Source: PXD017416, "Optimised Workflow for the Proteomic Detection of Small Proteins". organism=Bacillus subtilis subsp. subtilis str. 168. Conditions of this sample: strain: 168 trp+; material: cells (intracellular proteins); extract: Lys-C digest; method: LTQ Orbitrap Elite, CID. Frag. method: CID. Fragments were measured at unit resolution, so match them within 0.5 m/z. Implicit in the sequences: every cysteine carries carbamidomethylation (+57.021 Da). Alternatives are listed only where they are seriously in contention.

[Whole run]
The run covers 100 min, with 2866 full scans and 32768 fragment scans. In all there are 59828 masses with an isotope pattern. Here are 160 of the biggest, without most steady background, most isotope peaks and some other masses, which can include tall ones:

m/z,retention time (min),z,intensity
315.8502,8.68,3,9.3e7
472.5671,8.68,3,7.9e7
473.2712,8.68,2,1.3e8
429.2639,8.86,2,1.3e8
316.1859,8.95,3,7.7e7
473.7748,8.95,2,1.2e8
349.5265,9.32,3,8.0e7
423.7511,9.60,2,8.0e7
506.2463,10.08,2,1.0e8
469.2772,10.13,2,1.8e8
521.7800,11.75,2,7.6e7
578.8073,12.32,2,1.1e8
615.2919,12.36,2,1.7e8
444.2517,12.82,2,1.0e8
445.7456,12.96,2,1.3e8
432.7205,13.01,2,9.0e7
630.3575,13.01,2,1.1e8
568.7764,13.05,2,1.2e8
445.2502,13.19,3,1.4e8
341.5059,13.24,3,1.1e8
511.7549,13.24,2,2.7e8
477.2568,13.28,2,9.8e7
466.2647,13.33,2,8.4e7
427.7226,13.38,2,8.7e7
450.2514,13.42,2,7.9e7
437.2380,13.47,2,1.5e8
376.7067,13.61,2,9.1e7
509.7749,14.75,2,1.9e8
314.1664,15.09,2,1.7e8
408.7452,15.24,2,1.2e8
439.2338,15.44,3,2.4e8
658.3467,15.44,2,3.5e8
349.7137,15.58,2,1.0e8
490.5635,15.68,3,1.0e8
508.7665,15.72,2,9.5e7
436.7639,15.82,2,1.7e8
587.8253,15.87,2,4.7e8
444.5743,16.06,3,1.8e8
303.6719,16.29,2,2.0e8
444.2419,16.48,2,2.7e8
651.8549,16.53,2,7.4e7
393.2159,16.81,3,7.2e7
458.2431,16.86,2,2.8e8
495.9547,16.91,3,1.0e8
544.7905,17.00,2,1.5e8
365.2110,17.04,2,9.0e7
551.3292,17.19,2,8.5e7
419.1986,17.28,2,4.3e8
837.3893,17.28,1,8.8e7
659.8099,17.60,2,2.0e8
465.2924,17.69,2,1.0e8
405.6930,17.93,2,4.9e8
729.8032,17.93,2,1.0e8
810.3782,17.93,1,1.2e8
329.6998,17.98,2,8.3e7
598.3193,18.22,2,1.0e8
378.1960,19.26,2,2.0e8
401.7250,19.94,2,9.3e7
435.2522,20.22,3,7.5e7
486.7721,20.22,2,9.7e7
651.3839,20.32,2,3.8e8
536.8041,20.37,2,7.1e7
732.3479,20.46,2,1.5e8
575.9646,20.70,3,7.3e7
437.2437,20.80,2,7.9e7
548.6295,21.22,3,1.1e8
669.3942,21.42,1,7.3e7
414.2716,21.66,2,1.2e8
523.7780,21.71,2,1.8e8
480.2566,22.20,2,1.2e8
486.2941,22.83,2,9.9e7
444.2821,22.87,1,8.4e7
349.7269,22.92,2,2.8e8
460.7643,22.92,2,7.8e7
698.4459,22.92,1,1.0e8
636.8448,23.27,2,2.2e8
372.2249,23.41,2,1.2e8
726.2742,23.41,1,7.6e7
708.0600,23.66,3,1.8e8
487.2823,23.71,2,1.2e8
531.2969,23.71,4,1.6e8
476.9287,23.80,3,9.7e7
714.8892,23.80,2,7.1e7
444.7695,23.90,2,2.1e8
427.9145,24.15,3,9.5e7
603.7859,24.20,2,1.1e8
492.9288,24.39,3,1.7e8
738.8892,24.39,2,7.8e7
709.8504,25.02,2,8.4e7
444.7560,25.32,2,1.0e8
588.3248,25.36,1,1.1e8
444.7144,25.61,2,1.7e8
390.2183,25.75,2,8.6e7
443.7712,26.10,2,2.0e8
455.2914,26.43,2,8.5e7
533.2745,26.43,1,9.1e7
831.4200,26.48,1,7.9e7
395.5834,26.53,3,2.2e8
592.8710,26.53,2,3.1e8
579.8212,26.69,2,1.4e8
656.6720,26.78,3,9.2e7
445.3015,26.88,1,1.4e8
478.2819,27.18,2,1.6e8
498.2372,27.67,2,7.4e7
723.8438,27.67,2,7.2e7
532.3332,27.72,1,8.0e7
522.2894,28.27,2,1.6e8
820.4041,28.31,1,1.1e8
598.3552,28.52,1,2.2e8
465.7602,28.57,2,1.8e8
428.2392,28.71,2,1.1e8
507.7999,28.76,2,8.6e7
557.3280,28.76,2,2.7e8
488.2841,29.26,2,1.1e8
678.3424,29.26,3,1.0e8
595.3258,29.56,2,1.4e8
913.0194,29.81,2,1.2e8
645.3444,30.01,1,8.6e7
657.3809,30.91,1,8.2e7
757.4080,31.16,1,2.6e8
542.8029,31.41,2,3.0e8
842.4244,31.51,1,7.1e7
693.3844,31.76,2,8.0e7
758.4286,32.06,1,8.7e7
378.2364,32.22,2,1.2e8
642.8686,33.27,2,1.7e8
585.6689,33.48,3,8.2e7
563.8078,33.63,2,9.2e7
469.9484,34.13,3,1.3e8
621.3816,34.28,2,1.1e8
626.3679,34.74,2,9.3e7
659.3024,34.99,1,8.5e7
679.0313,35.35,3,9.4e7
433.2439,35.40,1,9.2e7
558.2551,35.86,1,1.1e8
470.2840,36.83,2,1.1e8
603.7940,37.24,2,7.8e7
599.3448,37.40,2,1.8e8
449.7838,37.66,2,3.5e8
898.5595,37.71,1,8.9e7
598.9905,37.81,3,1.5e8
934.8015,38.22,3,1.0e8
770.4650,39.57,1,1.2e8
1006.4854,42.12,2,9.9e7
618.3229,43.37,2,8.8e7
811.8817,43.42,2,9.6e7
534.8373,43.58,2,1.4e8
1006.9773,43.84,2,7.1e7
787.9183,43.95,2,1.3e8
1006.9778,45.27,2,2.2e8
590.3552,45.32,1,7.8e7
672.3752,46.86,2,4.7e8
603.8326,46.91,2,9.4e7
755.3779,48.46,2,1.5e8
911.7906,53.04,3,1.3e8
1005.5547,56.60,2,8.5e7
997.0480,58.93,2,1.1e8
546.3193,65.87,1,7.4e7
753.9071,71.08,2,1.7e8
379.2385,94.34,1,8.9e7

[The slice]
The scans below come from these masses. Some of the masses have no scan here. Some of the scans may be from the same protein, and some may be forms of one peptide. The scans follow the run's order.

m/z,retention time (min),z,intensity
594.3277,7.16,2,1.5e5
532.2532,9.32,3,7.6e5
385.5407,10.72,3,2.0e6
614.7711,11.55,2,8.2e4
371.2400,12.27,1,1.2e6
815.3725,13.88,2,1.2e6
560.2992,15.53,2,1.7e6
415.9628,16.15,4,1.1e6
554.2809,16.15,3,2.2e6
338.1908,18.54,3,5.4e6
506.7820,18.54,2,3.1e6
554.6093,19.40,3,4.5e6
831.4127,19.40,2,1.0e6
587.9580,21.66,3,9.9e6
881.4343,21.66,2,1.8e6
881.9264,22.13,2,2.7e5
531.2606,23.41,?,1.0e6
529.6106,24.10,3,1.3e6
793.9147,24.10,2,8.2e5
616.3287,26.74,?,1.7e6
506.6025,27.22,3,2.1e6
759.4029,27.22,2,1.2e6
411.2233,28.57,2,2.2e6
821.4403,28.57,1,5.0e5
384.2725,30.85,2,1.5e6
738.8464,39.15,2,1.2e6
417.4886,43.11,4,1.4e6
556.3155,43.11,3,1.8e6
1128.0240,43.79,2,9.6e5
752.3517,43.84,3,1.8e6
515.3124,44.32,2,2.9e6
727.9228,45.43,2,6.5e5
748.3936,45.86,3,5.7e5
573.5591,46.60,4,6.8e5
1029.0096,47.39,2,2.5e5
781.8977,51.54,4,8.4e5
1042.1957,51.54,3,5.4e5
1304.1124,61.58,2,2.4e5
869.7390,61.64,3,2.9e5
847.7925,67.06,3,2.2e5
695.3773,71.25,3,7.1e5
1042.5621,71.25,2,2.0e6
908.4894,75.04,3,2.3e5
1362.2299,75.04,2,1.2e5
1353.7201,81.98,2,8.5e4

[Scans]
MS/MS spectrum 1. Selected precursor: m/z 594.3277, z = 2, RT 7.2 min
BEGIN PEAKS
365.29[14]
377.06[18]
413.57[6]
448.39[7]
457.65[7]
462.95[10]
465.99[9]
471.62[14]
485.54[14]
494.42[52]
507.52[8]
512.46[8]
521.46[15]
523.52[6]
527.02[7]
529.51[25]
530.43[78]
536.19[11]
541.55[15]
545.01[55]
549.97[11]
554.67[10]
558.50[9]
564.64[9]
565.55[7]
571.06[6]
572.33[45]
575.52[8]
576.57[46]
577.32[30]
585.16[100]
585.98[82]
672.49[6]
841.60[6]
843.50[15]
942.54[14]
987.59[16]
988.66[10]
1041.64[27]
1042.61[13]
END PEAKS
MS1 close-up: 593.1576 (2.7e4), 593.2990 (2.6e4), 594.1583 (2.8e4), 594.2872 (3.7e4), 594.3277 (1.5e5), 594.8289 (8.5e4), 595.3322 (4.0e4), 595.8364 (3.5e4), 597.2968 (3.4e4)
Fragment matches: 465.99 [y9(2+)], 494.42 [y10(2+)], 521.46 [b11(2+)], 545.01 [y11(2+)], 558.50 [y5], 585.16 [prec-H2O(2+)], 672.49 [y6], 843.50 [y8 or b9], 942.54 [b10], 987.59 [y10], 988.66 [y10+i], 1041.64 [b11], 1042.61 [b11+i]
Rank 1: VTGSGNNGRVVK - 99%
Source protein: Dihydrolipoyllysine-residue acetyltransferase component of pyruvate dehydrogenase complex (pdhC, P21883)

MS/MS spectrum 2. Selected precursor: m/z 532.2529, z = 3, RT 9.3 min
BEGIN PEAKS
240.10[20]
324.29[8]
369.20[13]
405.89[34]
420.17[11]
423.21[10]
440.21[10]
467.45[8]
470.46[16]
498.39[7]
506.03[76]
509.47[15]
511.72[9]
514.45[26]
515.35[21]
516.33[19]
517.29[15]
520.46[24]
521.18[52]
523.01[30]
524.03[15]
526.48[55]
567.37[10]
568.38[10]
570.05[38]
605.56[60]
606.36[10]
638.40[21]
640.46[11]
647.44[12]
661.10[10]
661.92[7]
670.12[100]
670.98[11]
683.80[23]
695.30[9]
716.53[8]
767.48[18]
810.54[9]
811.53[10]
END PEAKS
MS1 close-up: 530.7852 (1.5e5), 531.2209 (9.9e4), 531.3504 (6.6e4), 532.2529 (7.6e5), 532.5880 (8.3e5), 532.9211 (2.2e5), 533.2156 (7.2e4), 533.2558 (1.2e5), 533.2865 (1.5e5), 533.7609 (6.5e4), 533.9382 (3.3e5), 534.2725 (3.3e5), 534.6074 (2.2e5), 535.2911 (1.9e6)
Fragment matches: 240.10 [b2-NH3], 324.29 [y5(2+)], 369.20 [b3-NH3], 405.89 [y6(2+)], 440.21 [b4-NH3], 470.46 [y7(2+)], 506.03 [y8(2+)], 526.48 [prec-H2O(3+)], 570.05 [y9(2+)], 605.56 [y10(2+)], 647.44 [y5], 670.12 [y11(2+)], 810.54 [y6]
Rank 1: QQEAQAEYDQTRK - 99%
Source protein: Peptide chain release factor 1 (prfA, P45872)

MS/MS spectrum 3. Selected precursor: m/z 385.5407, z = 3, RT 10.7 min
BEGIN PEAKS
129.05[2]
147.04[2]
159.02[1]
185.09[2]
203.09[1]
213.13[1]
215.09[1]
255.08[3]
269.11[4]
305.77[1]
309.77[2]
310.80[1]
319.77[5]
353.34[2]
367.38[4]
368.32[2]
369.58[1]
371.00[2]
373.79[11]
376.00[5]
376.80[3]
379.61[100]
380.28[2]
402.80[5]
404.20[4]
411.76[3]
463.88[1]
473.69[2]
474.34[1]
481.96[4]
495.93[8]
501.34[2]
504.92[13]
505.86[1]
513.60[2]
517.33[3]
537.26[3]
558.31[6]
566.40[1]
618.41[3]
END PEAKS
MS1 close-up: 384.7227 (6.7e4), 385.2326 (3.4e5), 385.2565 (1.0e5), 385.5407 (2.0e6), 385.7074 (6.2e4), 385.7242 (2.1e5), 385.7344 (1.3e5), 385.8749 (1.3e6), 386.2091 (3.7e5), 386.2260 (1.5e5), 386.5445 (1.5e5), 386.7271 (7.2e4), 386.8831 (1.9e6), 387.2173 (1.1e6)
Fragment matches: 309.77 [y5(2+)], 319.77 [b6(2+)], 379.61 [prec-H2O(3+)], 404.20 [y3], 411.76 [b8(2+)], 495.93 [b9-H2O(2+)], 504.92 [b9(2+)], 517.33 [y4], 537.26 [b5], 618.41 [y5]
Rank 1: GGREHTLAWK - 95%
Source protein: Phosphoribosylamine--glycine ligase (purD, P12039)

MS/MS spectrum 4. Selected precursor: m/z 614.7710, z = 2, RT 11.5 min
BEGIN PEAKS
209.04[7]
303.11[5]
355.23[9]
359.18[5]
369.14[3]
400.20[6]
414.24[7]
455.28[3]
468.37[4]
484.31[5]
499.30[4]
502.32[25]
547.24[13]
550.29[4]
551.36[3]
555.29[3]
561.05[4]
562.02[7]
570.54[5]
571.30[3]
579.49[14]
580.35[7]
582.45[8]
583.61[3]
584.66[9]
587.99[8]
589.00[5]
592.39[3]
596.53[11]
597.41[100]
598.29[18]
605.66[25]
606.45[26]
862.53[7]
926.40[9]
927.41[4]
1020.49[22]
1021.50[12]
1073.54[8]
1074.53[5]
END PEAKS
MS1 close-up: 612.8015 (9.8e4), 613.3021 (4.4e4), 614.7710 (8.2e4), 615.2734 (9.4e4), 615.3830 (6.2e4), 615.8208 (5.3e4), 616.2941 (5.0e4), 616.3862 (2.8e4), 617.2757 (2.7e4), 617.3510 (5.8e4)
Fragment matches: 209.04 [b2], 303.11 [y2], 455.28 [y4-H2O], 555.29 [b6], 579.49 [y11(2+)], 605.66 [prec-H2O(2+)], 926.40 [b10], 927.41 [b10+i], 1020.49 [y10], 1021.50 [y10+i], 1073.54 [b11], 1074.53 [b11+i]
Rank 1: AHGSSDSNAVFH - 99%
Source protein: Phosphate acyltransferase (plsX, P71018)

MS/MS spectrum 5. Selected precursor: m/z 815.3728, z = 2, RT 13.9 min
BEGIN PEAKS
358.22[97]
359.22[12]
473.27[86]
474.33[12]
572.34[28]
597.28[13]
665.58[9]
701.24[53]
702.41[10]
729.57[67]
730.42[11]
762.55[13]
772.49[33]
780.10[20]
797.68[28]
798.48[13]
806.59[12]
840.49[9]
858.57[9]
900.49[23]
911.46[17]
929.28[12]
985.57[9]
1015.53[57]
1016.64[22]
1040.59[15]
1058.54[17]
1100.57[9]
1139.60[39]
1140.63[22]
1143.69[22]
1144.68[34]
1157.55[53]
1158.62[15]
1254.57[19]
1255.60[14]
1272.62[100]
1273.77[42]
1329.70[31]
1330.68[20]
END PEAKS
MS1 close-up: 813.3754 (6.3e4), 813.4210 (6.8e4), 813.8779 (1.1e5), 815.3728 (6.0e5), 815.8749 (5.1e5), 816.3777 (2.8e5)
Fragment matches: 358.22 [y3 or b5], 473.27 [y4], 474.33 [y4+i], 572.34 [y5], 597.28 [b7-H2O], 665.58 [y12(2+)], 701.24 [y6 or y13(2+)], 729.57 [y14(2+)], 772.49 [y7], 780.10 [y15(2+)], 806.59 [prec-H2O(2+)], 900.49 [y8], 911.46 [b10-H2O], 1015.53 [y9], 1016.64 [y9+i], 1058.54 [b11], 1139.60 [b12-H2O], 1140.63 [b12-H2O+i], 1143.69 [y10], 1157.55 [b12], 1158.62 [b12+i], 1254.57 [b13-H2O or y11-H2O], 1272.62 [y11], 1273.77 [y11+i], 1329.70 [y12], 1330.68 [y12+i]
Rank 1: ATGAGQ[Deamidated]QDQAEVDPNK - 40% / ATGAGQQ[Deamidated]DQAEVDPNK - 35%
The peaks do not settle the modification site.
Source protein: Dihydrolipoyllysine-residue acetyltransferase component of pyruvate dehydrogenase complex (pdhC, P21883), if the peptide is right

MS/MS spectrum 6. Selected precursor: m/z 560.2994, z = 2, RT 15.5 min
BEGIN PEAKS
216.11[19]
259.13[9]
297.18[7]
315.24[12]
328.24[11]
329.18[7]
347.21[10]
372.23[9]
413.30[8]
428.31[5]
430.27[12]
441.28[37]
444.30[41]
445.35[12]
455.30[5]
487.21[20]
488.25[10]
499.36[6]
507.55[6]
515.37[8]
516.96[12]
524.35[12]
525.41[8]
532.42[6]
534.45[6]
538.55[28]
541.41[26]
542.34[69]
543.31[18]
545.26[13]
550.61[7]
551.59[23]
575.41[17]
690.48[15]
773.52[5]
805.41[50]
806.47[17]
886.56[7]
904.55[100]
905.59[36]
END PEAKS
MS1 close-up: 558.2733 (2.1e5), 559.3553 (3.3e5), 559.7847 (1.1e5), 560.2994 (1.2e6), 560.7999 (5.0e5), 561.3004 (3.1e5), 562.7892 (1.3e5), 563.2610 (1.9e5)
Fragment matches: 216.11 [b2], 297.18 [b3-H2O], 315.24 [b3], 347.21 [y3], 413.30 [b4-NH3], 430.27 [b4], 516.96 [y9(2+)], 545.26 [b5], 551.59 [prec-H2O(2+)], 575.41 [y5], 690.48 [y6], 773.52 [b7], 805.41 [y7], 806.47 [y7+i], 904.55 [y8], 905.59 [y8+i]
Rank 1: SKVDDVELSK - 99%
Source protein: ATP-dependent Clp protease ATP-binding subunit ClpX (clpX, P50866)

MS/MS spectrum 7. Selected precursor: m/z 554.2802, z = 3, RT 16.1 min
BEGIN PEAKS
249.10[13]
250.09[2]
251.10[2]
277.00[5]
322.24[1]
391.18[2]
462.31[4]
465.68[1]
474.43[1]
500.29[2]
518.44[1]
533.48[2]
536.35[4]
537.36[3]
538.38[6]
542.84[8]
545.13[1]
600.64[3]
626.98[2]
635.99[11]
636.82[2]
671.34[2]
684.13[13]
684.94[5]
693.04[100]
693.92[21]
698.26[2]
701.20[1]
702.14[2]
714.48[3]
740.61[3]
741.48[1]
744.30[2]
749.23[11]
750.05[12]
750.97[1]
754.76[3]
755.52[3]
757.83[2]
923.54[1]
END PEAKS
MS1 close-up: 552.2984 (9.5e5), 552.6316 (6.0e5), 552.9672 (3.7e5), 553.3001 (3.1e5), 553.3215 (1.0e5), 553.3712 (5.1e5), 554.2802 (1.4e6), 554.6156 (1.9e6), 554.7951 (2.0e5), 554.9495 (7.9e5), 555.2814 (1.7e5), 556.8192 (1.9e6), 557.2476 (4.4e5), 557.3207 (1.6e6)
Fragment matches: 249.10 [a2], 277.00 [b2], 462.31 [y4], 600.64 [b10(2+)], 635.99 [y11(2+)], 684.13 [y12-H2O(2+)], 693.04 [y12(2+)], 714.48 [y6], 740.61 [y13-H2O(2+)]
Rank 1: YLNGERVDHDTTIK - 99%
Source protein: Serine-protein kinase RsbW (rsbW, P17904)

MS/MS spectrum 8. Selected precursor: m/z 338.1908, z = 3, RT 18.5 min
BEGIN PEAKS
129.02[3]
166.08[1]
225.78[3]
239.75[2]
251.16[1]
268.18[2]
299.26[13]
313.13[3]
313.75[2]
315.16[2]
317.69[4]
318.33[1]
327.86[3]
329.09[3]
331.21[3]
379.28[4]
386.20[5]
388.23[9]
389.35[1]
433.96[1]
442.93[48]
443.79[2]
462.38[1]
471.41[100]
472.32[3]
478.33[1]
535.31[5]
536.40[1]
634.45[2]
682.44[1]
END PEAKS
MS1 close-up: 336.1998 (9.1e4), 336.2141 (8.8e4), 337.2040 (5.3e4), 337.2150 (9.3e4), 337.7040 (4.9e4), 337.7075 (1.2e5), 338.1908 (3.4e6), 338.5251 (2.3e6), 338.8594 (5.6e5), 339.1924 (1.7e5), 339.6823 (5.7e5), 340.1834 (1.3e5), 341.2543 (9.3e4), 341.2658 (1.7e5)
Fragment matches: 239.75 [b5(2+)], 317.69 [y6(2+)], 331.21 [y3], 379.28 [b4], 386.20 [y7(2+)], 388.23 [y4], 389.35 [y4+i], 442.93 [y8(2+)], 471.41 [y9(2+)], 478.33 [b5], 535.31 [y5], 536.40 [y5+i]
Rank 1: AGLHVFGPSK - 99%
Source protein: Phosphoribosylamine--glycine ligase (purD, P12039)

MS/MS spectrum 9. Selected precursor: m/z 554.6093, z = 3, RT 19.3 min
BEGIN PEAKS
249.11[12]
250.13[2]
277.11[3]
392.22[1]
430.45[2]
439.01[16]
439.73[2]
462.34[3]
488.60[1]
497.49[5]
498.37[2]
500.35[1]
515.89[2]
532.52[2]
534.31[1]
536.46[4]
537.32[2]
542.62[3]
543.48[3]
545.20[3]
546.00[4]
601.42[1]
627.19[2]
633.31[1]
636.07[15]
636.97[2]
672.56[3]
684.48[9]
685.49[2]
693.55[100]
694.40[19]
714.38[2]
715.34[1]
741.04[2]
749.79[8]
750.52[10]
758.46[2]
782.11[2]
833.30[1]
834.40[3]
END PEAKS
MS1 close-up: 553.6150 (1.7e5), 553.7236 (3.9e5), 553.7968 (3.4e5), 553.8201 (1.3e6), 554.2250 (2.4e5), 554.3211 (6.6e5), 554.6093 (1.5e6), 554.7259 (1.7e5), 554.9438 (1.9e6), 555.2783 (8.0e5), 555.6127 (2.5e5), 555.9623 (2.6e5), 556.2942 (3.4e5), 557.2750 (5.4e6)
Relative to scan 7, the neutral mass is about 0.99 Da heavier. Shared peaks include that scan's b2, y4, y6 and y11(2+).
Fragment matches: 249.11 [a2], 277.11 [b2], 462.34 [y4], 636.07 [y11(2+)], 684.48 [y12-H2O(2+)], 693.55 [y12(2+)], 714.38 [y6], 715.34 [y6+i]
Rank 1: YLN[Deamidated]GERVDHDTTIK - 98%
Source protein: Serine-protein kinase RsbW (rsbW, P17904)

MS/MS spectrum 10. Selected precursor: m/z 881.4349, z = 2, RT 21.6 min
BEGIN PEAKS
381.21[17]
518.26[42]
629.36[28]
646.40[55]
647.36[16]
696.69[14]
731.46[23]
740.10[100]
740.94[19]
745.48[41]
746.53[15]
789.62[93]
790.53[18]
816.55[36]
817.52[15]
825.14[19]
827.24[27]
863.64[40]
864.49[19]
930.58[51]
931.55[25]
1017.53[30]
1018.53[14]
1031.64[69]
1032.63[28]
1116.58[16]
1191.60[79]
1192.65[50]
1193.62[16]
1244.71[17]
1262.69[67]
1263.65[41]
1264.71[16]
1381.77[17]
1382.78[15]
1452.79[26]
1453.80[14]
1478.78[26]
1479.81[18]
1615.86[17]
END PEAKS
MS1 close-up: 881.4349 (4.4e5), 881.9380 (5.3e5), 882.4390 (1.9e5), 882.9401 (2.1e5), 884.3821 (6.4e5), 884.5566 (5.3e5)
Fragment matches: 381.21 [y3], 518.26 [y4], 629.36 [y5-NH3], 646.40 [y5], 647.36 [y5+i], 696.69 [y12(2+)], 731.46 [b7], 740.10 [y13(2+)], 745.48 [y6], 746.53 [y6+i], 789.62 [y14(2+)], 816.55 [y7], 817.52 [y7+i], 825.14 [y15(2+)], 930.58 [y8], 931.55 [y8+i], 1017.53 [b10], 1018.53 [b10+i], 1031.64 [y9], 1032.63 [y9+i], 1116.58 [b11], 1191.60 [y10], 1192.65 [y10+i], 1244.71 [b12], 1262.69 [y11], 1263.65 [y11+i], 1381.77 [b13], 1382.78 [b13+i], 1452.79 [b14], 1453.80 [b14+i], 1478.78 [y13], 1479.81 [y13+i], 1615.86 [b15]
Rank 1: IAVSEACTNAVQHAYK - 99%
Source protein: Serine-protein kinase RsbW (rsbW, P17904)

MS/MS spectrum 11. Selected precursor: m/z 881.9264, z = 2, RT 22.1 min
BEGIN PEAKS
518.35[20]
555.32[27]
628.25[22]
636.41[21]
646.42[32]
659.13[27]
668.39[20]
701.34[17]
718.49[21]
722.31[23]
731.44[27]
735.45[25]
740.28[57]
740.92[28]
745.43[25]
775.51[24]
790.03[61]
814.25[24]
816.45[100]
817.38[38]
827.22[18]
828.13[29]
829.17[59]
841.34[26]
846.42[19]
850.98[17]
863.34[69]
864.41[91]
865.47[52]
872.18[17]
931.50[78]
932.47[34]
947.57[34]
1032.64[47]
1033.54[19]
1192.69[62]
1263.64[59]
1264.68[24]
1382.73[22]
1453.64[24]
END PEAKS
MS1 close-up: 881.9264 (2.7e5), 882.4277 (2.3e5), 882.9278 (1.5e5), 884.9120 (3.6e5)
Compared with scan 10, this peptide measures about 0.98 Da heavier. The peaks in common include that scan's b7, y4, y5, y6, y7, y13(2+) and y14(2+).
Fragment matches: 518.35 [y4], 646.42 [y5], 731.44 [b7], 740.28 [y13(2+)], 745.43 [y6], 790.03 [y14(2+)], 816.45 [y7], 817.38 [y7+i], 931.50 [y8], 932.47 [y8+i], 947.57 [b9], 1032.64 [y9], 1033.54 [y9+i], 1192.69 [y10], 1263.64 [y11], 1264.68 [y11+i], 1382.73 [b13], 1453.64 [b14]
Rank 1: IAVSEACTN[Deamidated]AVQHAYK - 98%
Source protein: Serine-protein kinase RsbW (rsbW, P17904)

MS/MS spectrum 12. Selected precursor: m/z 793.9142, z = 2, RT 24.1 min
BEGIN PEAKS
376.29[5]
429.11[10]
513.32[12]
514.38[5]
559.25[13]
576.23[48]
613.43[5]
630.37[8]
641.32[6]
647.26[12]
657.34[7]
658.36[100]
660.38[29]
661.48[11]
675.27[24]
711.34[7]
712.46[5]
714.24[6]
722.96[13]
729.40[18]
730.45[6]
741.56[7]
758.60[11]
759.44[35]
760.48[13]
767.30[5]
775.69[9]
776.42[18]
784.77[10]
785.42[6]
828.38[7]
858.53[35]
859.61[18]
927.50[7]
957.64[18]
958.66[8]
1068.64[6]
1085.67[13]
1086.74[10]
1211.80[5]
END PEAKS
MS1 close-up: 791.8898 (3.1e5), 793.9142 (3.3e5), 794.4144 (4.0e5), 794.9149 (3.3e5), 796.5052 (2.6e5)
Fragment matches: 376.29 [y4], 513.32 [y5], 514.38 [y5+i], 613.43 [b6-NH3], 630.37 [b6], 658.36 [y12(2+)], 660.38 [y6], 661.48 [y6+i], 711.34 [b7-H2O], 722.96 [y13(2+)], 729.40 [b7], 730.45 [b7+i], 741.56 [y7-H2O], 758.60 [y14(2+)], 759.44 [y7], 760.48 [y7+i], 784.77 [prec-H2O(2+)], 828.38 [b8], 858.53 [y8], 859.61 [y8+i], 927.50 [b9], 957.64 [y9], 958.66 [y9+i], 1068.64 [y10-NH3], 1085.67 [y10], 1086.74 [y10+i], 1211.80 [b11]
Rank 1: AAETEQVVVFHAGTK - 99%
Source protein: Phosphoribosylamine--glycine ligase (purD, P12039)

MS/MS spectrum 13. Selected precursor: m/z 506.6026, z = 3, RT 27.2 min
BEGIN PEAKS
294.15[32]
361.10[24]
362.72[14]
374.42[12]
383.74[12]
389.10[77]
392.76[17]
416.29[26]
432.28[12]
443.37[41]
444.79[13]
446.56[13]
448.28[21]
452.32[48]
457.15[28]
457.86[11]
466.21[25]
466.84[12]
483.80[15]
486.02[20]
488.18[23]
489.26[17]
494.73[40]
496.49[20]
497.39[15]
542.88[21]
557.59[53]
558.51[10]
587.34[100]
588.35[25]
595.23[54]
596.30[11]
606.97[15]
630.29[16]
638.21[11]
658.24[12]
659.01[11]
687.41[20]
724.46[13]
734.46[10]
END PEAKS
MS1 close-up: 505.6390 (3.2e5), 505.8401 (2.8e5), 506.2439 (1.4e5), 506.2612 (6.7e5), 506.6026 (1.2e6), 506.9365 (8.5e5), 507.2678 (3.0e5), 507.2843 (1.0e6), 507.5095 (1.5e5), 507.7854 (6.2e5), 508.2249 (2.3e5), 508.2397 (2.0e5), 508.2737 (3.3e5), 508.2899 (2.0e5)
Fragment matches: 294.15 [y5(2+)], 389.10 [y3], 392.76 [b8(2+)], 416.29 [y7(2+)], 444.79 [y8(2+)], 466.21 [b9(2+)], 587.34 [y5], 588.35 [y5+i], 630.29 [b6], 687.41 [b7], 734.46 [y6]
Rank 1: TTRVGDGPFPTELK - 99%
Source protein: Adenylosuccinate synthetase (purA, P29726)

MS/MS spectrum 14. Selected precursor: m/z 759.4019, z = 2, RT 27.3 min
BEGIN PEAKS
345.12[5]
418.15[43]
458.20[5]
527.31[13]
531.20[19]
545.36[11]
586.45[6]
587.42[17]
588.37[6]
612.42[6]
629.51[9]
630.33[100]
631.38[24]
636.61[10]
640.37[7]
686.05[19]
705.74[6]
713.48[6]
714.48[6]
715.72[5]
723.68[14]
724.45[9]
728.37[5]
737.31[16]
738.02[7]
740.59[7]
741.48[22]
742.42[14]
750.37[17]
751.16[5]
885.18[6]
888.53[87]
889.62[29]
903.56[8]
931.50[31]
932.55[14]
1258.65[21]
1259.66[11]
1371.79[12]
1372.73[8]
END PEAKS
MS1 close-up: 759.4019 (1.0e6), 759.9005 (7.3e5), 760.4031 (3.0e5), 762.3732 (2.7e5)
Fragment matches: 458.20 [b4], 587.42 [y5], 588.37 [y5+i], 612.42 [b6-H2O], 630.33 [b6], 631.38 [b6+i], 750.37 [prec-H2O(2+)], 888.53 [y8], 889.62 [y8+i], 931.50 [b9], 932.55 [b9+i], 1258.65 [b12], 1259.66 [b12+i], 1371.79 [b13], 1372.73 [b13+i]
Rank 1: TTRVGDGPFPTELK - 80%
Source protein: Adenylosuccinate synthetase (purA, P29726), if the peptide is right

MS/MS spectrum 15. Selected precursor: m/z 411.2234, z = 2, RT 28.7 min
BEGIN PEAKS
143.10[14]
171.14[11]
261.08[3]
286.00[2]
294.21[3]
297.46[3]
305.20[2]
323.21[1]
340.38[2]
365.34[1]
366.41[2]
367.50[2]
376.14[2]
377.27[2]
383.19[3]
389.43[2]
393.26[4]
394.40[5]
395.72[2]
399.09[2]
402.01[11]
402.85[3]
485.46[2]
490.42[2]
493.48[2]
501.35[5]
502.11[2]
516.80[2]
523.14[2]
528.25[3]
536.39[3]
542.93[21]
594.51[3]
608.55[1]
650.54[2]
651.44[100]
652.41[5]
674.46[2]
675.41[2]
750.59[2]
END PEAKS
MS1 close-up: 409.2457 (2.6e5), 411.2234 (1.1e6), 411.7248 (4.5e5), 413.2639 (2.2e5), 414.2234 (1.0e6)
Fragment matches: 143.10 [a2], 171.14 [b2], 294.21 [y2], 402.01 [prec-H2O(2+)], 528.25 [b5], 536.39 [y4], 651.44 [y5], 652.41 [y5+i], 675.41 [b6]
Rank 1: AVDEIFK - 95%
Source protein: Phosphoribosylamine--glycine ligase (purD, P12039)

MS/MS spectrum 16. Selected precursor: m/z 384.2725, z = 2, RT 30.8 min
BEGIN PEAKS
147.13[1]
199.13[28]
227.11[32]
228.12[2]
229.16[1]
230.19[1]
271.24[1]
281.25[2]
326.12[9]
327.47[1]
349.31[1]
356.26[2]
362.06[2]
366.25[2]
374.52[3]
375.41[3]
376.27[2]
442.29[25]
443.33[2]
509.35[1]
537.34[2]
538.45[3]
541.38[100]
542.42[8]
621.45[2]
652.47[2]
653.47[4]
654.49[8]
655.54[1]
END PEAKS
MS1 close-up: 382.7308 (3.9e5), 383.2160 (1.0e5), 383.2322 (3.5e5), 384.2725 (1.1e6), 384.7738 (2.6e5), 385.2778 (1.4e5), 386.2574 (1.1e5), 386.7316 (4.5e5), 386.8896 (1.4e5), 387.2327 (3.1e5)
Fragment matches: 147.13 [y1], 199.13 [a2], 227.11 [b2], 326.12 [b3], 442.29 [y4], 443.33 [y4+i], 541.38 [y5], 542.42 [y5+i], 621.45 [b6], 654.49 [y6], 655.54 [y6+i]
Rank 1: LLVPVVK - 98%
Source protein: Dihydrolipoyllysine-residue acetyltransferase component of pyruvate dehydrogenase complex (pdhC, P21883)

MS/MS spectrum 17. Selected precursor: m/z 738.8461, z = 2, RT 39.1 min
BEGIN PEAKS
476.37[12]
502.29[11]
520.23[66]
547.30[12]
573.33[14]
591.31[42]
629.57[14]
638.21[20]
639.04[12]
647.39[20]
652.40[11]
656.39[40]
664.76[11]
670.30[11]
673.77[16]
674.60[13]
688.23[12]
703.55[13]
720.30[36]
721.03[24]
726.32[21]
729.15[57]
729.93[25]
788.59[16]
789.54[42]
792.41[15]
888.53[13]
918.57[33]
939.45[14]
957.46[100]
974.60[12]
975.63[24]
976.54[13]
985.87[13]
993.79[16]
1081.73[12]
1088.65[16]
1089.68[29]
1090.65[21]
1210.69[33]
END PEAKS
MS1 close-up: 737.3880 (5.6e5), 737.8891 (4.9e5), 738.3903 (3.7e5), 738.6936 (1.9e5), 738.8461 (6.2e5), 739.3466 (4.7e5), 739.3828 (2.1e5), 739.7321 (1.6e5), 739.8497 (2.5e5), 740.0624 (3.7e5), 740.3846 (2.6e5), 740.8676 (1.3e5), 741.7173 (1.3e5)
Fragment matches: 502.29 [b4-H2O], 520.23 [b4], 656.39 [b11(2+)], 688.23 [y5], 789.54 [b7], 918.57 [b8], 957.46 [y8], 1081.73 [b9], 1210.69 [b10]
Rank 1: KYDIPTAEYETF - 99%
Source protein: Phosphoribosylamine--glycine ligase (purD, P12039)

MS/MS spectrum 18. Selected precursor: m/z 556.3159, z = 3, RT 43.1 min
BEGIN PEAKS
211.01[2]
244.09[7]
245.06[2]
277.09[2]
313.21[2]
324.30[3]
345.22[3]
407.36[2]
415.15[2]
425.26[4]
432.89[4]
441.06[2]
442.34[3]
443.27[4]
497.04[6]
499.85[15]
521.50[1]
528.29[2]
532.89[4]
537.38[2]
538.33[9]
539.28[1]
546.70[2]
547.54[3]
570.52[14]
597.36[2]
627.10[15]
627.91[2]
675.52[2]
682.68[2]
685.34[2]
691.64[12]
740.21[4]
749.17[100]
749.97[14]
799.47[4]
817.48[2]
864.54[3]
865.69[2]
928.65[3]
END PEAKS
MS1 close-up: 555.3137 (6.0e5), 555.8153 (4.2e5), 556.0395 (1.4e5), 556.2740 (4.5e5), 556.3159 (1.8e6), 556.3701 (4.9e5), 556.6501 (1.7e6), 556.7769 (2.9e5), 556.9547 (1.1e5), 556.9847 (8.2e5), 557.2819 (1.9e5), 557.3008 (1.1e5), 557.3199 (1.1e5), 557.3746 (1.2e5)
Fragment matches: 415.15 [b4], 432.89 [y7(2+)], 497.04 [y8(2+)], 499.85 [y12(3+)], 528.29 [b5], 570.52 [y9(2+)], 627.10 [y10(2+)], 691.64 [y11(2+)], 749.17 [y12(2+)], 864.54 [y7], 865.69 [y7+i]
Rank 1: AVDEIFKPGLFFRK - 99%
Source protein: Phosphoribosylamine--glycine ligase (purD, P12039)

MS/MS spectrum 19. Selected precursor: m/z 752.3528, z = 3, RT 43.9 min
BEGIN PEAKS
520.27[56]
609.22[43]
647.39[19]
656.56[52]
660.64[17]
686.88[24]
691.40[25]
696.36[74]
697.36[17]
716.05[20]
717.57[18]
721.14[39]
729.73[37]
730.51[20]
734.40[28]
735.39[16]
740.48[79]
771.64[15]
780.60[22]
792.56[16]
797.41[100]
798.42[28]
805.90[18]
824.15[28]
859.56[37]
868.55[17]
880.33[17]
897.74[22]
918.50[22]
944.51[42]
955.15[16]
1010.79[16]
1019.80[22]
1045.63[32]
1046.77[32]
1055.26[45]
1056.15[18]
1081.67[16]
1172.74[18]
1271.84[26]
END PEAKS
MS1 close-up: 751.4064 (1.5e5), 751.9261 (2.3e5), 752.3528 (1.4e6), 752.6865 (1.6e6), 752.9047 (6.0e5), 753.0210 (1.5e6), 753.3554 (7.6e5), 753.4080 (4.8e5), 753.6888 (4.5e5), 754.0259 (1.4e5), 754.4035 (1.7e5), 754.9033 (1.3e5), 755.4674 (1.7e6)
Relative to scan 17, this peptide measures about 778.36 Da heavier. Shared peaks include scan 17's b4, b8, b9 and b11(2+).
Fragment matches: 520.27 [b4], 609.22 [y5], 647.39 [b11-H2O(2+)], 656.56 [b11(2+)], 696.36 [y6], 697.36 [y6+i], 729.73 [b12(2+)], 771.64 [b13-H2O(2+)], 780.60 [b13(2+)], 797.41 [y7], 798.42 [y7+i], 824.15 [b14(2+)], 868.55 [y15(2+)], 897.74 [b15(2+)], 918.50 [b8], 944.51 [y8], 955.15 [b16(2+)], 1019.80 [b17(2+)], 1045.63 [y9], 1055.26 [b18(2+)], 1081.67 [b9]
Rank 1: KYDIPTAEYETFTSFDEAK - 99%
Source protein: Phosphoribosylamine--glycine ligase (purD, P12039)

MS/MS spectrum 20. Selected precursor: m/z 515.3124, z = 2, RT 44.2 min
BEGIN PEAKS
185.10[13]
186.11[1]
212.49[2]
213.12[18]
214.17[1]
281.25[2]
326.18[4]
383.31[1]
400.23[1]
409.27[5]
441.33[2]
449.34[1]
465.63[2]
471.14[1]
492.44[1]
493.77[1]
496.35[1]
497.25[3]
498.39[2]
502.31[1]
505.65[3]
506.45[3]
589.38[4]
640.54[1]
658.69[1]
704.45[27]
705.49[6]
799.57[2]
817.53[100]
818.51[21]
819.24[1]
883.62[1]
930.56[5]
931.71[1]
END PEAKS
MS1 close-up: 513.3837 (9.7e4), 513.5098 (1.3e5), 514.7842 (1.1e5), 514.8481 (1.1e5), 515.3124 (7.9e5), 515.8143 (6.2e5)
Fragment matches: 185.10 [a2], 213.12 [b2], 326.18 [b3], 409.27 [y7(2+)], 441.33 [b4], 506.45 [prec-H2O(2+)], 589.38 [y5], 704.45 [y6], 705.49 [y6+i], 799.57 [y7-H2O], 817.53 [y7], 818.51 [y7+i]
Rank 1: LVIDDTLIK - 98%
Source protein: Uncharacterized protein (J5227_03845, A0A8B5NX09)

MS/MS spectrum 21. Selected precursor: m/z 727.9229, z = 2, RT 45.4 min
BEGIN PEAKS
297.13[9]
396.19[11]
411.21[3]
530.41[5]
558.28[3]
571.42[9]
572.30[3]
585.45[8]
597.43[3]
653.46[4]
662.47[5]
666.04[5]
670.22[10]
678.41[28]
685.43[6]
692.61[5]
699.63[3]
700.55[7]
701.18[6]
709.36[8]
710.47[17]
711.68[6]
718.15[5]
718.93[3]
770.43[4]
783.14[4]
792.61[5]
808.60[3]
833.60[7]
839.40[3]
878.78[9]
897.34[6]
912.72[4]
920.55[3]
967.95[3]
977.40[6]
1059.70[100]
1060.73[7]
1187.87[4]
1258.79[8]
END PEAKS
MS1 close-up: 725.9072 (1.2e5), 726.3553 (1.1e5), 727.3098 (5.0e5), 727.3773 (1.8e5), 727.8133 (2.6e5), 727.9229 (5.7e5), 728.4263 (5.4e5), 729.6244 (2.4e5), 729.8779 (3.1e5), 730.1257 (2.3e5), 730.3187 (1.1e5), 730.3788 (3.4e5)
Fragment matches: 396.19 [b4], 530.41 [y9(2+)], 571.42 [y5], 572.30 [y5+i], 585.45 [y10-H2O(2+)], 653.46 [y6-NH3], 678.41 [y12(2+)], 833.60 [y7], 1059.70 [y9], 1060.73 [y9+i], 1187.87 [y10], 1258.79 [y11]
Rank 1: VPAQPEYVGIIRL - 99%
Source protein: Serine-protein kinase RsbW (rsbW, P17904)

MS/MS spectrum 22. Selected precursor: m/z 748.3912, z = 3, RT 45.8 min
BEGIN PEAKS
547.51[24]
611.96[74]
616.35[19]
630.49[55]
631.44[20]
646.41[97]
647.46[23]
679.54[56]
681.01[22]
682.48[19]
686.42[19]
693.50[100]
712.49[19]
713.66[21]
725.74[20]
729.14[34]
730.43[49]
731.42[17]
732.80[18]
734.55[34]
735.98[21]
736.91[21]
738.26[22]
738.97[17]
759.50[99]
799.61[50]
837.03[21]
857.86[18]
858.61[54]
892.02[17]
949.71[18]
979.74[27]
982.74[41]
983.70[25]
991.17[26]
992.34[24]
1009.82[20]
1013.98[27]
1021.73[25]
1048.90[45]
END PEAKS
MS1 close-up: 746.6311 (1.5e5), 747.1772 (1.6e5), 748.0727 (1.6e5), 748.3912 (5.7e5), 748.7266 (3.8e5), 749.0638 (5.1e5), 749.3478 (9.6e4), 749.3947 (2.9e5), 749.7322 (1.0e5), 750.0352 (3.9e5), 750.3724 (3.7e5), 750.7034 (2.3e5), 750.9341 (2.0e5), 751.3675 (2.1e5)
Fragment matches: 547.51 [b9(2+)], 611.96 [b10(2+)], 630.49 [y16(3+)], 646.41 [y6], 647.46 [y6+i], 693.50 [b11(2+)], 759.50 [y7], 799.61 [b13(2+)], 858.61 [y8], 892.02 [b15(2+)], 949.71 [b16(2+)], 979.74 [b8], 1009.82 [y17(2+)], 1013.98 [b17(2+)], 1021.73 [y9]
Rank 1: PQEIREILNEYVIGQDQAK - 99%
Source protein: ATP-dependent Clp protease ATP-binding subunit ClpX (clpX, P50866)

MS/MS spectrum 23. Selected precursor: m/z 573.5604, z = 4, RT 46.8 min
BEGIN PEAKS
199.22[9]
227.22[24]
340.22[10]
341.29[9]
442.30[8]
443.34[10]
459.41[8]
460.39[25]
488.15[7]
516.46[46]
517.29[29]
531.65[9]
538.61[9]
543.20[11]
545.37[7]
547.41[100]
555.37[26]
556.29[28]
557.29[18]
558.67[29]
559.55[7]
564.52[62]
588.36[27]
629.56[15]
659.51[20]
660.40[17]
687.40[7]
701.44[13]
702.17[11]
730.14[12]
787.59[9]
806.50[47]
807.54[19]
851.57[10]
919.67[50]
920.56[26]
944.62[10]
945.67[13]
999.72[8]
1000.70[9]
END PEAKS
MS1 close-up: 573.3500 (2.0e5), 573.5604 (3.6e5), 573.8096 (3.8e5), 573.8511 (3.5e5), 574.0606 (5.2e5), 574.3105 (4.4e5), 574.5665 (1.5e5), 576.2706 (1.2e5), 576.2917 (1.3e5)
Fragment matches: 516.46 [y9(2+)], 558.67 [y5], 559.55 [y5+i], 701.44 [b7], 702.17 [y13(2+)], 944.62 [y8]
Rank 1: QNGAMKAMGGVKSSCLLLAQVK - 50%
Source protein: Peptidase G2 autoproteolytic cleavage domain-containing protein (QL281_07525, A0AAQ3EQT4), if the peptide is right

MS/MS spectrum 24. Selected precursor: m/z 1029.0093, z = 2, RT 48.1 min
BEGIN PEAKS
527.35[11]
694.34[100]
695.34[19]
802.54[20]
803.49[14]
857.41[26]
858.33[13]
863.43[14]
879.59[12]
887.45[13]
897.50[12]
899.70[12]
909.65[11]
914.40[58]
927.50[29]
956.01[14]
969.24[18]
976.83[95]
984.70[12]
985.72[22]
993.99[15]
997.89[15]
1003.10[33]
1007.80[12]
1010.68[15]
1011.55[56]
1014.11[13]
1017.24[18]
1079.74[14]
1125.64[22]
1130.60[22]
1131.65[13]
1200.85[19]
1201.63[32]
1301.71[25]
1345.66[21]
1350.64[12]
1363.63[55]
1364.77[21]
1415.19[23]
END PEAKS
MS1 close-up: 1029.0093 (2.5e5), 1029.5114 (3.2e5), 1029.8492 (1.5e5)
Fragment matches: 527.35 [b6-H2O], 694.34 [y6], 695.34 [y6+i], 857.41 [y7], 858.33 [y7+i], 897.50 [y8-NH3], 914.40 [y8], 927.50 [b10], 1125.64 [b12-H2O], 1130.60 [y10], 1131.65 [y10+i], 1201.63 [y11], 1345.66 [b14-H2O], 1363.63 [b14], 1364.77 [b14+i]
Rank 1: DTAAVSVVLASEGYPESYAK - 90%
Source protein: Phosphoribosylamine--glycine ligase (purD, P12039)

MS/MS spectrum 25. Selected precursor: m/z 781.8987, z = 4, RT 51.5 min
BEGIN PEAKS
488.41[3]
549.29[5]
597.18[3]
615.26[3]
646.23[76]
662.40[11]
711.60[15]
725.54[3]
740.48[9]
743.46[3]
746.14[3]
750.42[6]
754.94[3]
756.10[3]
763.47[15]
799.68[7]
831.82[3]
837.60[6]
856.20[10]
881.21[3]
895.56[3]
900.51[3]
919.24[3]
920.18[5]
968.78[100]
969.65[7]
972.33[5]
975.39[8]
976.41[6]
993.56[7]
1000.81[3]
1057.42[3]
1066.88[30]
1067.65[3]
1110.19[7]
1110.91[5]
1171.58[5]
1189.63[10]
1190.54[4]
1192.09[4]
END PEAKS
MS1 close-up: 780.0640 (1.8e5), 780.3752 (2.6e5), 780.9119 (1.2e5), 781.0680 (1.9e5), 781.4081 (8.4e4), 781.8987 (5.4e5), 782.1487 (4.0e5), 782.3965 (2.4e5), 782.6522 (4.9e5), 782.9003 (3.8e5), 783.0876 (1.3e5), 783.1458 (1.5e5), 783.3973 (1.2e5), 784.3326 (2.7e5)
Fragment matches: 597.18 [b7-H2O], 615.26 [b7], 646.23 [y17(3+)], 711.60 [y19(3+)], 740.48 [y20(3+)], 743.46 [b9], 856.20 [y15(2+)], 920.18 [y16(2+)], 968.78 [y17(2+)], 975.39 [b11-H2O], 1066.88 [y19(2+)], 1110.19 [y20(2+)], 1171.58 [b13-H2O], 1189.63 [b13], 1190.54 [b13+i]
Rank 1: GPNTGGMGAYSPVPQISEETVRHAVETIVK - 90%
Source protein: Phosphoribosylamine--glycine ligase (purD, P12039)

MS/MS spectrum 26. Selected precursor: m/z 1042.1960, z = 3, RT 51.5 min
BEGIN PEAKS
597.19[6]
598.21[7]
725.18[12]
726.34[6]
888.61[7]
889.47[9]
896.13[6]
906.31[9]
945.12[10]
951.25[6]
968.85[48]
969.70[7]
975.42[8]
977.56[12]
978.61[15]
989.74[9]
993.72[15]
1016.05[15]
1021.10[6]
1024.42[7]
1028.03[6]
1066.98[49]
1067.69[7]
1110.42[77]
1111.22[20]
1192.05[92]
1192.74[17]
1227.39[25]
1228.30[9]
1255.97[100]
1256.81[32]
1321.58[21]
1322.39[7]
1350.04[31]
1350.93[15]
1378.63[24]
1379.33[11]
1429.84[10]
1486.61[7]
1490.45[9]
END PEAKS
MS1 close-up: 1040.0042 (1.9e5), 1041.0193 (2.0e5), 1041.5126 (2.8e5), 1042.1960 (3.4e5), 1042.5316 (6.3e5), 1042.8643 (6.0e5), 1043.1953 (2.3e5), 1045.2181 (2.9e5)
Same neutral mass as scan 25, at another charge and at about the same time. Recurring here: scan 25's y17(2+), y19(2+) and y20(2+).
Fragment matches: 597.19 [b7-H2O], 598.21 [b7-NH3], 725.18 [b9-H2O], 889.47 [b26(3+) or b10-NH3], 906.31 [b10], 968.85 [y17(2+)], 975.42 [b11-H2O], 978.61 [b20-H2O(2+)], 993.72 [b29(3+)], 1028.03 [b21-H2O(2+)], 1066.98 [y19(2+)], 1110.42 [y20(2+)], 1192.05 [y21(2+)], 1227.39 [y22(2+)], 1255.97 [y23(2+)], 1321.58 [y24(2+)], 1350.04 [y25(2+)], 1378.63 [y26(2+)]
Rank 1: GPNTGGMGAYSPVPQISEETVRHAVETIVK - 90%
Source protein: Phosphoribosylamine--glycine ligase (purD, P12039)

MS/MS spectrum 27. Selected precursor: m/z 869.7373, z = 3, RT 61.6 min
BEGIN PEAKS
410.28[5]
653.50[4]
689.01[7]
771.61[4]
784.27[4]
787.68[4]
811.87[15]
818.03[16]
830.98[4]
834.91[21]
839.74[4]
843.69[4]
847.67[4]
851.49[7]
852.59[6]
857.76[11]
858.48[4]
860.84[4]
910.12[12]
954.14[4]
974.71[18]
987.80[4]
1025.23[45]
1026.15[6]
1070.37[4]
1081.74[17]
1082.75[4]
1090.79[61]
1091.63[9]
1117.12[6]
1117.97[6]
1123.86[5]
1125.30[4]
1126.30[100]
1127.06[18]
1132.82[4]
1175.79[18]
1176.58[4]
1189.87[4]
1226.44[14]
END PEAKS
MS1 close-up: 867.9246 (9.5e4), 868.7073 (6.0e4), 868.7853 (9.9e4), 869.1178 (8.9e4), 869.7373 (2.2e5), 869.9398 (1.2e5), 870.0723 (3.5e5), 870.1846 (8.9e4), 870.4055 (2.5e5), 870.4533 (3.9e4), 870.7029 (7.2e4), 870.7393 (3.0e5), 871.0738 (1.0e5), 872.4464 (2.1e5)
Fragment matches: 410.28 [b5-H2O], 653.50 [y10(2+)], 689.01 [y11(2+)], 811.87 [y21-H2O(3+)], 818.03 [y21(3+)], 910.12 [y15(2+)], 974.71 [y16(2+)], 1025.23 [y17(2+)], 1081.74 [y18-H2O(2+)], 1090.79 [y18(2+)], 1117.12 [y19-H2O(2+)], 1126.30 [y19(2+)], 1175.79 [y20(2+)], 1226.44 [y21(2+)]
Rank 1: GVTVAMTEEEAIACLHDFLEDEK - 90%
Source protein: Phosphoribosylamine--glycine ligase (purD, P12039)

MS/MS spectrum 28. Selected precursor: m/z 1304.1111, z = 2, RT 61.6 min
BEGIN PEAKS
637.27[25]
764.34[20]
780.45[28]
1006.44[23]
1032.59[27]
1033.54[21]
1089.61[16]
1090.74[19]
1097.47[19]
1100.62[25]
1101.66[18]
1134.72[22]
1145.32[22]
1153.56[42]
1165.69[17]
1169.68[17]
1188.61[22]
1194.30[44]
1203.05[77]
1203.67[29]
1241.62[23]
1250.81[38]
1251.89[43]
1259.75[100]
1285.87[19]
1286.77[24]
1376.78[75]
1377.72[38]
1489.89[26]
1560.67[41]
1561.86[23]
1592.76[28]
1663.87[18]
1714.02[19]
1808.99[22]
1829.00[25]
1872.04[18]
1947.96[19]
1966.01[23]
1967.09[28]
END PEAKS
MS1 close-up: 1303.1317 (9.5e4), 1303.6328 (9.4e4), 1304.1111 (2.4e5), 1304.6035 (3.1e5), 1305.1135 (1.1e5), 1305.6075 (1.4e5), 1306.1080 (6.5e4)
Fragment matches: 780.45 [y6], 1032.59 [y8], 1033.54 [y8+i], 1090.74 [y18(2+)], 1100.62 [b11-H2O], 1101.66 [b11-H2O+i], 1203.67 [a12], 1376.78 [y11], 1377.72 [y11+i], 1489.89 [y12], 1560.67 [y13], 1561.86 [y13+i], 1947.96 [y16]
Rank 1: GVTVAMTEEEAIACLHDFLEDEK - 90%
Source protein: Phosphoribosylamine--glycine ligase (purD, P12039)

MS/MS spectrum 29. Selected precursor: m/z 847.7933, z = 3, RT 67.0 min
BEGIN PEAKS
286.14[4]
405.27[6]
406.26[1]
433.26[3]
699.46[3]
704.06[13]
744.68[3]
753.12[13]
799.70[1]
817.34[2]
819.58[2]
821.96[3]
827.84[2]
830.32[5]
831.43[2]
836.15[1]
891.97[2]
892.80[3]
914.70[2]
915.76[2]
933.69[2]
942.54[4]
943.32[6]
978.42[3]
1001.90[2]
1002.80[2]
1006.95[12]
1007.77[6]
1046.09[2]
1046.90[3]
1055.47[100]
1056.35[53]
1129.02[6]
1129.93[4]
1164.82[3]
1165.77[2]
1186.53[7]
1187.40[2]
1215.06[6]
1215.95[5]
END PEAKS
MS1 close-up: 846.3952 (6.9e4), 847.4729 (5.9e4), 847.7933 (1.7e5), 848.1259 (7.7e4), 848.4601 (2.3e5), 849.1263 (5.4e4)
Fragment matches: 286.14 [b3], 405.27 [a4], 433.26 [b4], 704.06 [y19(3+)], 753.12 [y20(3+)], 891.97 [y15(2+)], 942.54 [y16(2+)], 1006.95 [b19(2+) or y18(2+)], 1055.47 [y19(2+)]
Rank 1: IGDFPGATSVYDLTSFDLIRLIK - 90%
Source protein: Bifunctional homocysteine S-methyltransferase/5,10-methylenetetrahydrofolate reductase (yitJ, O06745)

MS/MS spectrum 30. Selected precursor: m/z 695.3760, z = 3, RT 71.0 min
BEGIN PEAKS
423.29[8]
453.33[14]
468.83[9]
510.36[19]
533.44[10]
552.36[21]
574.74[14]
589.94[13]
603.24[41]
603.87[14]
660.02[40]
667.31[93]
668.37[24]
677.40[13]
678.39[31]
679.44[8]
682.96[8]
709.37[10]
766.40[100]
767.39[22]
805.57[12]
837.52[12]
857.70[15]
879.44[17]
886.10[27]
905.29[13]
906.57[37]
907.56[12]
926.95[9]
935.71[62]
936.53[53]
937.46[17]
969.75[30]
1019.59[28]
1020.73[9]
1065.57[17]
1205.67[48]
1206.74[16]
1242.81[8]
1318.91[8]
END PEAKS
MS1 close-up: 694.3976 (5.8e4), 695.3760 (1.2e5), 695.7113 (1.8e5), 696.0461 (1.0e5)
Fragment matches: 423.29 [y3], 468.83 [y8(2+)], 510.36 [b10(2+)], 533.44 [y9(2+)], 552.36 [y4], 574.74 [b11(2+)], 589.94 [y10(2+)], 603.24 [b12(2+)], 660.02 [b13(2+)], 667.31 [y5], 668.37 [y5+i], 678.39 [b7-H2O], 679.44 [b7-H2O+i], 709.37 [b14(2+)], 766.40 [y6], 767.39 [y6+i], 857.70 [y15(2+)], 879.44 [y7], 886.10 [y16(2+)], 905.29 [b17(2+)], 906.57 [b9], 907.56 [b9+i], 935.71 [y17(2+)], 936.53 [y8], 937.46 [y8+i], 969.75 [b18(2+)], 1019.59 [b10], 1020.73 [b10+i], 1065.57 [y9], 1205.67 [b12], 1206.74 [b12+i], 1318.91 [b13]
Rank 1: TIVGPEVPLIEGLVDEFEK - 99%
Source protein: Phosphoribosylamine--glycine ligase (purD, P12039)

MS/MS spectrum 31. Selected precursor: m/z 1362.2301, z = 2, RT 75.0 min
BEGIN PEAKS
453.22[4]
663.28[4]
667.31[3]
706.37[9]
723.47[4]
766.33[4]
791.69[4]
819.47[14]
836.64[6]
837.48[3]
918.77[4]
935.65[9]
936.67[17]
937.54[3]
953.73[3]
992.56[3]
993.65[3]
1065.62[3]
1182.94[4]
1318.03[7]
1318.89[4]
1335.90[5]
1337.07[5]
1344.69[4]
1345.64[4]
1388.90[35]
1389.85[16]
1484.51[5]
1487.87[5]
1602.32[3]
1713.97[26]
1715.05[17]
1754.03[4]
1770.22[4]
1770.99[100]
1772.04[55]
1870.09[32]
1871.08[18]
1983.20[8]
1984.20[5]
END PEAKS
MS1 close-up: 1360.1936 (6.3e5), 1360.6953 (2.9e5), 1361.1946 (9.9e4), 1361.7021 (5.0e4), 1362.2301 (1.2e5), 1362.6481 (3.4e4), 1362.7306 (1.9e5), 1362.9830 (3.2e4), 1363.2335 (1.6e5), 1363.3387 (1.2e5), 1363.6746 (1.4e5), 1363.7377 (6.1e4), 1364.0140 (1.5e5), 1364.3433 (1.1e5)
Compared with scan 30, this peptide measures about 639.34 Da heavier. Recurring here: that scan's y5, y6 and y9.
Fragment matches: 453.22 [b4-NH3], 667.31 [y5], 723.47 [b7-H2O], 766.33 [y6], 836.64 [b8-H2O], 935.65 [b9-H2O], 936.67 [y8 or b9-NH3], 953.73 [b9], 1065.62 [y9], 1335.90 [b13], 1337.07 [b13+i], 1388.90 [y12], 1389.85 [y12+i], 1487.87 [y13], 1713.97 [y15], 1715.05 [y15+i], 1754.03 [y16-NH3], 1770.22 [b17-H2O], 1770.99 [y16], 1772.04 [y16+i], 1870.09 [y17], 1871.08 [y17+i], 1983.20 [y18], 1984.20 [y18+i]
Rank 1: QNQVGLTIVGPEVPLIEGLVDEFEK - 90%
Source protein: Phosphoribosylamine--glycine ligase (purD, P12039)

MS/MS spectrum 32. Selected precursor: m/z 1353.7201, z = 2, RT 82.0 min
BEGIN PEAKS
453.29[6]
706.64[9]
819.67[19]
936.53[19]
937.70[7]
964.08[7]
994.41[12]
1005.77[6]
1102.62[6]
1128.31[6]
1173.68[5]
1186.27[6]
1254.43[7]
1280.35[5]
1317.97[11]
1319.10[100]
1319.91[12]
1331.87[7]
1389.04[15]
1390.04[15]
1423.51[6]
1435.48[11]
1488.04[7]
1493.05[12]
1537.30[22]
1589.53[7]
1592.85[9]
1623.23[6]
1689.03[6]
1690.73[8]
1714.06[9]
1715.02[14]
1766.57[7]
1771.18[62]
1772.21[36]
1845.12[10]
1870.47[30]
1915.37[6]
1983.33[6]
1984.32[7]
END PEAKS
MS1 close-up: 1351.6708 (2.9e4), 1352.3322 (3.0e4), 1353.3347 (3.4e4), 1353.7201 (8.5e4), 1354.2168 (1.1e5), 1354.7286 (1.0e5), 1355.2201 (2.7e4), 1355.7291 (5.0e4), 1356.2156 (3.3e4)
Against scan 31, the neutral mass is about 17.02 Da lighter. Shared peaks include scan 31's y12, y13, y15, y16, y17 and y18. Shifted by that mass: that scan's b13 to 1319.10.
Fragment matches: 453.29 [b4], 706.64 [b7-H2O], 819.67 [b8-H2O], 936.53 [y8 or b9], 1319.10 [b13], 1319.91 [b13+i], 1389.04 [y12], 1390.04 [y12+i], 1488.04 [y13], 1714.06 [y15], 1771.18 [y16], 1772.21 [y16+i], 1870.47 [y17], 1983.33 [y18], 1984.32 [y18+i]
Rank 1: [Gln->pyro-Glu]-QNQVGLTIVGPEVPLIEGLVDEFEK - 90%
Source protein: Phosphoribosylamine--glycine ligase (purD, P12039)

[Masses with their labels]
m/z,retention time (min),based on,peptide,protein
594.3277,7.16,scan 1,VTGSGNNGRVVK,pdhC
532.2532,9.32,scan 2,QQEAQAEYDQTRK,prfA
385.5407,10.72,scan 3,GGREHTLAWK,purD
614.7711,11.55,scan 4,AHGSSDSNAVFH,plsX
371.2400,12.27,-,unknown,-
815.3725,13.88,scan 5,ATGAGQ[Deamidated]QDQAEVDPNK (only a guess),"pdhC, if the peptide is right"
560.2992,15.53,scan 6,SKVDDVELSK,clpX
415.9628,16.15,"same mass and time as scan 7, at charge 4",YLNGERVDHDTTIK,rsbW
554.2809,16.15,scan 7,YLNGERVDHDTTIK,rsbW
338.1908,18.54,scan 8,AGLHVFGPSK,purD
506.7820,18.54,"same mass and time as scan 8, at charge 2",AGLHVFGPSK,purD
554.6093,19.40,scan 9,YLN[Deamidated]GERVDHDTTIK,rsbW
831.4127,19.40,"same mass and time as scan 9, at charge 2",YLN[Deamidated]GERVDHDTTIK,rsbW
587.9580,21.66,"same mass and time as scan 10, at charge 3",IAVSEACTNAVQHAYK,rsbW
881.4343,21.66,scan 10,IAVSEACTNAVQHAYK,rsbW
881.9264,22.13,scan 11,IAVSEACTN[Deamidated]AVQHAYK,rsbW
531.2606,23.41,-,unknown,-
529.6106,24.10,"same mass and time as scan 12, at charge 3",AAETEQVVVFHAGTK,purD
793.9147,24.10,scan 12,AAETEQVVVFHAGTK,purD
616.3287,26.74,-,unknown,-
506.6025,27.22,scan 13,TTRVGDGPFPTELK,purA
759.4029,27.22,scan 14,TTRVGDGPFPTELK (uncertain),"purA, if the peptide is right"
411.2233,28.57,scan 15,AVDEIFK,purD
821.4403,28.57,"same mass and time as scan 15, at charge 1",AVDEIFK,purD
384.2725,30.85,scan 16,LLVPVVK,pdhC
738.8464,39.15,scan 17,KYDIPTAEYETF,purD
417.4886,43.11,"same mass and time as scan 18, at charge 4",AVDEIFKPGLFFRK,purD
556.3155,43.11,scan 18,AVDEIFKPGLFFRK,purD
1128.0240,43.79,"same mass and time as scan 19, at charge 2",KYDIPTAEYETFTSFDEAK,purD
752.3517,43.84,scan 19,KYDIPTAEYETFTSFDEAK,purD
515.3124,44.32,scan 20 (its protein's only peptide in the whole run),LVIDDTLIK,Uncharacterized protein (A0A8B5NX09) (rests on one peptide)
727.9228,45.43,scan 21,VPAQPEYVGIIRL,rsbW
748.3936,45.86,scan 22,PQEIREILNEYVIGQDQAK,clpX
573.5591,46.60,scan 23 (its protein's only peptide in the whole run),QNGAMKAMGGVKSSCLLLAQVK (uncertain),"Peptidase G2 autoproteolytic cleavage domain-containing protein (A0AAQ3EQT4), if the peptide is right (rests on one peptide)"
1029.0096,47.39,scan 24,DTAAVSVVLASEGYPESYAK,purD
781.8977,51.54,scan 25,GPNTGGMGAYSPVPQISEETVRHAVETIVK,purD
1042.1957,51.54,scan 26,GPNTGGMGAYSPVPQISEETVRHAVETIVK,purD
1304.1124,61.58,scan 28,GVTVAMTEEEAIACLHDFLEDEK,purD
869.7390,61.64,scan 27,GVTVAMTEEEAIACLHDFLEDEK,purD
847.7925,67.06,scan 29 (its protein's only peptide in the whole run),IGDFPGATSVYDLTSFDLIRLIK,yitJ (rests on one peptide)
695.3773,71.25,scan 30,TIVGPEVPLIEGLVDEFEK,purD
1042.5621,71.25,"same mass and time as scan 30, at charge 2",TIVGPEVPLIEGLVDEFEK,purD
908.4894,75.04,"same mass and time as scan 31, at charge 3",QNQVGLTIVGPEVPLIEGLVDEFEK,purD
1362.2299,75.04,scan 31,QNQVGLTIVGPEVPLIEGLVDEFEK,purD
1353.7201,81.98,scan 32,[Gln->pyro-Glu]-QNQVGLTIVGPEVPLIEGLVDEFEK,purD

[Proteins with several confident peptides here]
- Scans 1 and 16: 2 peptides of Dihydrolipoyllysine-residue acetyltransferase component of pyruvate dehydrogenase complex (pdhC, P21883). These scans cover residues 160-171 and 316-322 of its 442 residues. Scan 5 may belong here too.
- Scans 3, 8, 12, 15, 17, 18, 19, 24, 25, 26, 27, 28, 30, 31 and 32: 12 peptides of Phosphoribosylamine--glycine ligase (purD, P12039). These scans cover residues 9-18, 60-94, 112-130, 152-174, 222-251, 323-342, 350-364 and 397-410 of its 422 residues.
- Scans 6 and 22: 2 peptides of ATP-dependent Clp protease ATP-binding subunit ClpX (clpX, P50866). These scans cover residues 64-82 and 100-109 of its 420 residues.
- Scans 7, 9, 10, 11 and 21: 3 peptides of Serine-protein kinase RsbW (rsbW, P17904). These scans cover residues 12-24, 45-60 and 142-155 of its 160 residues.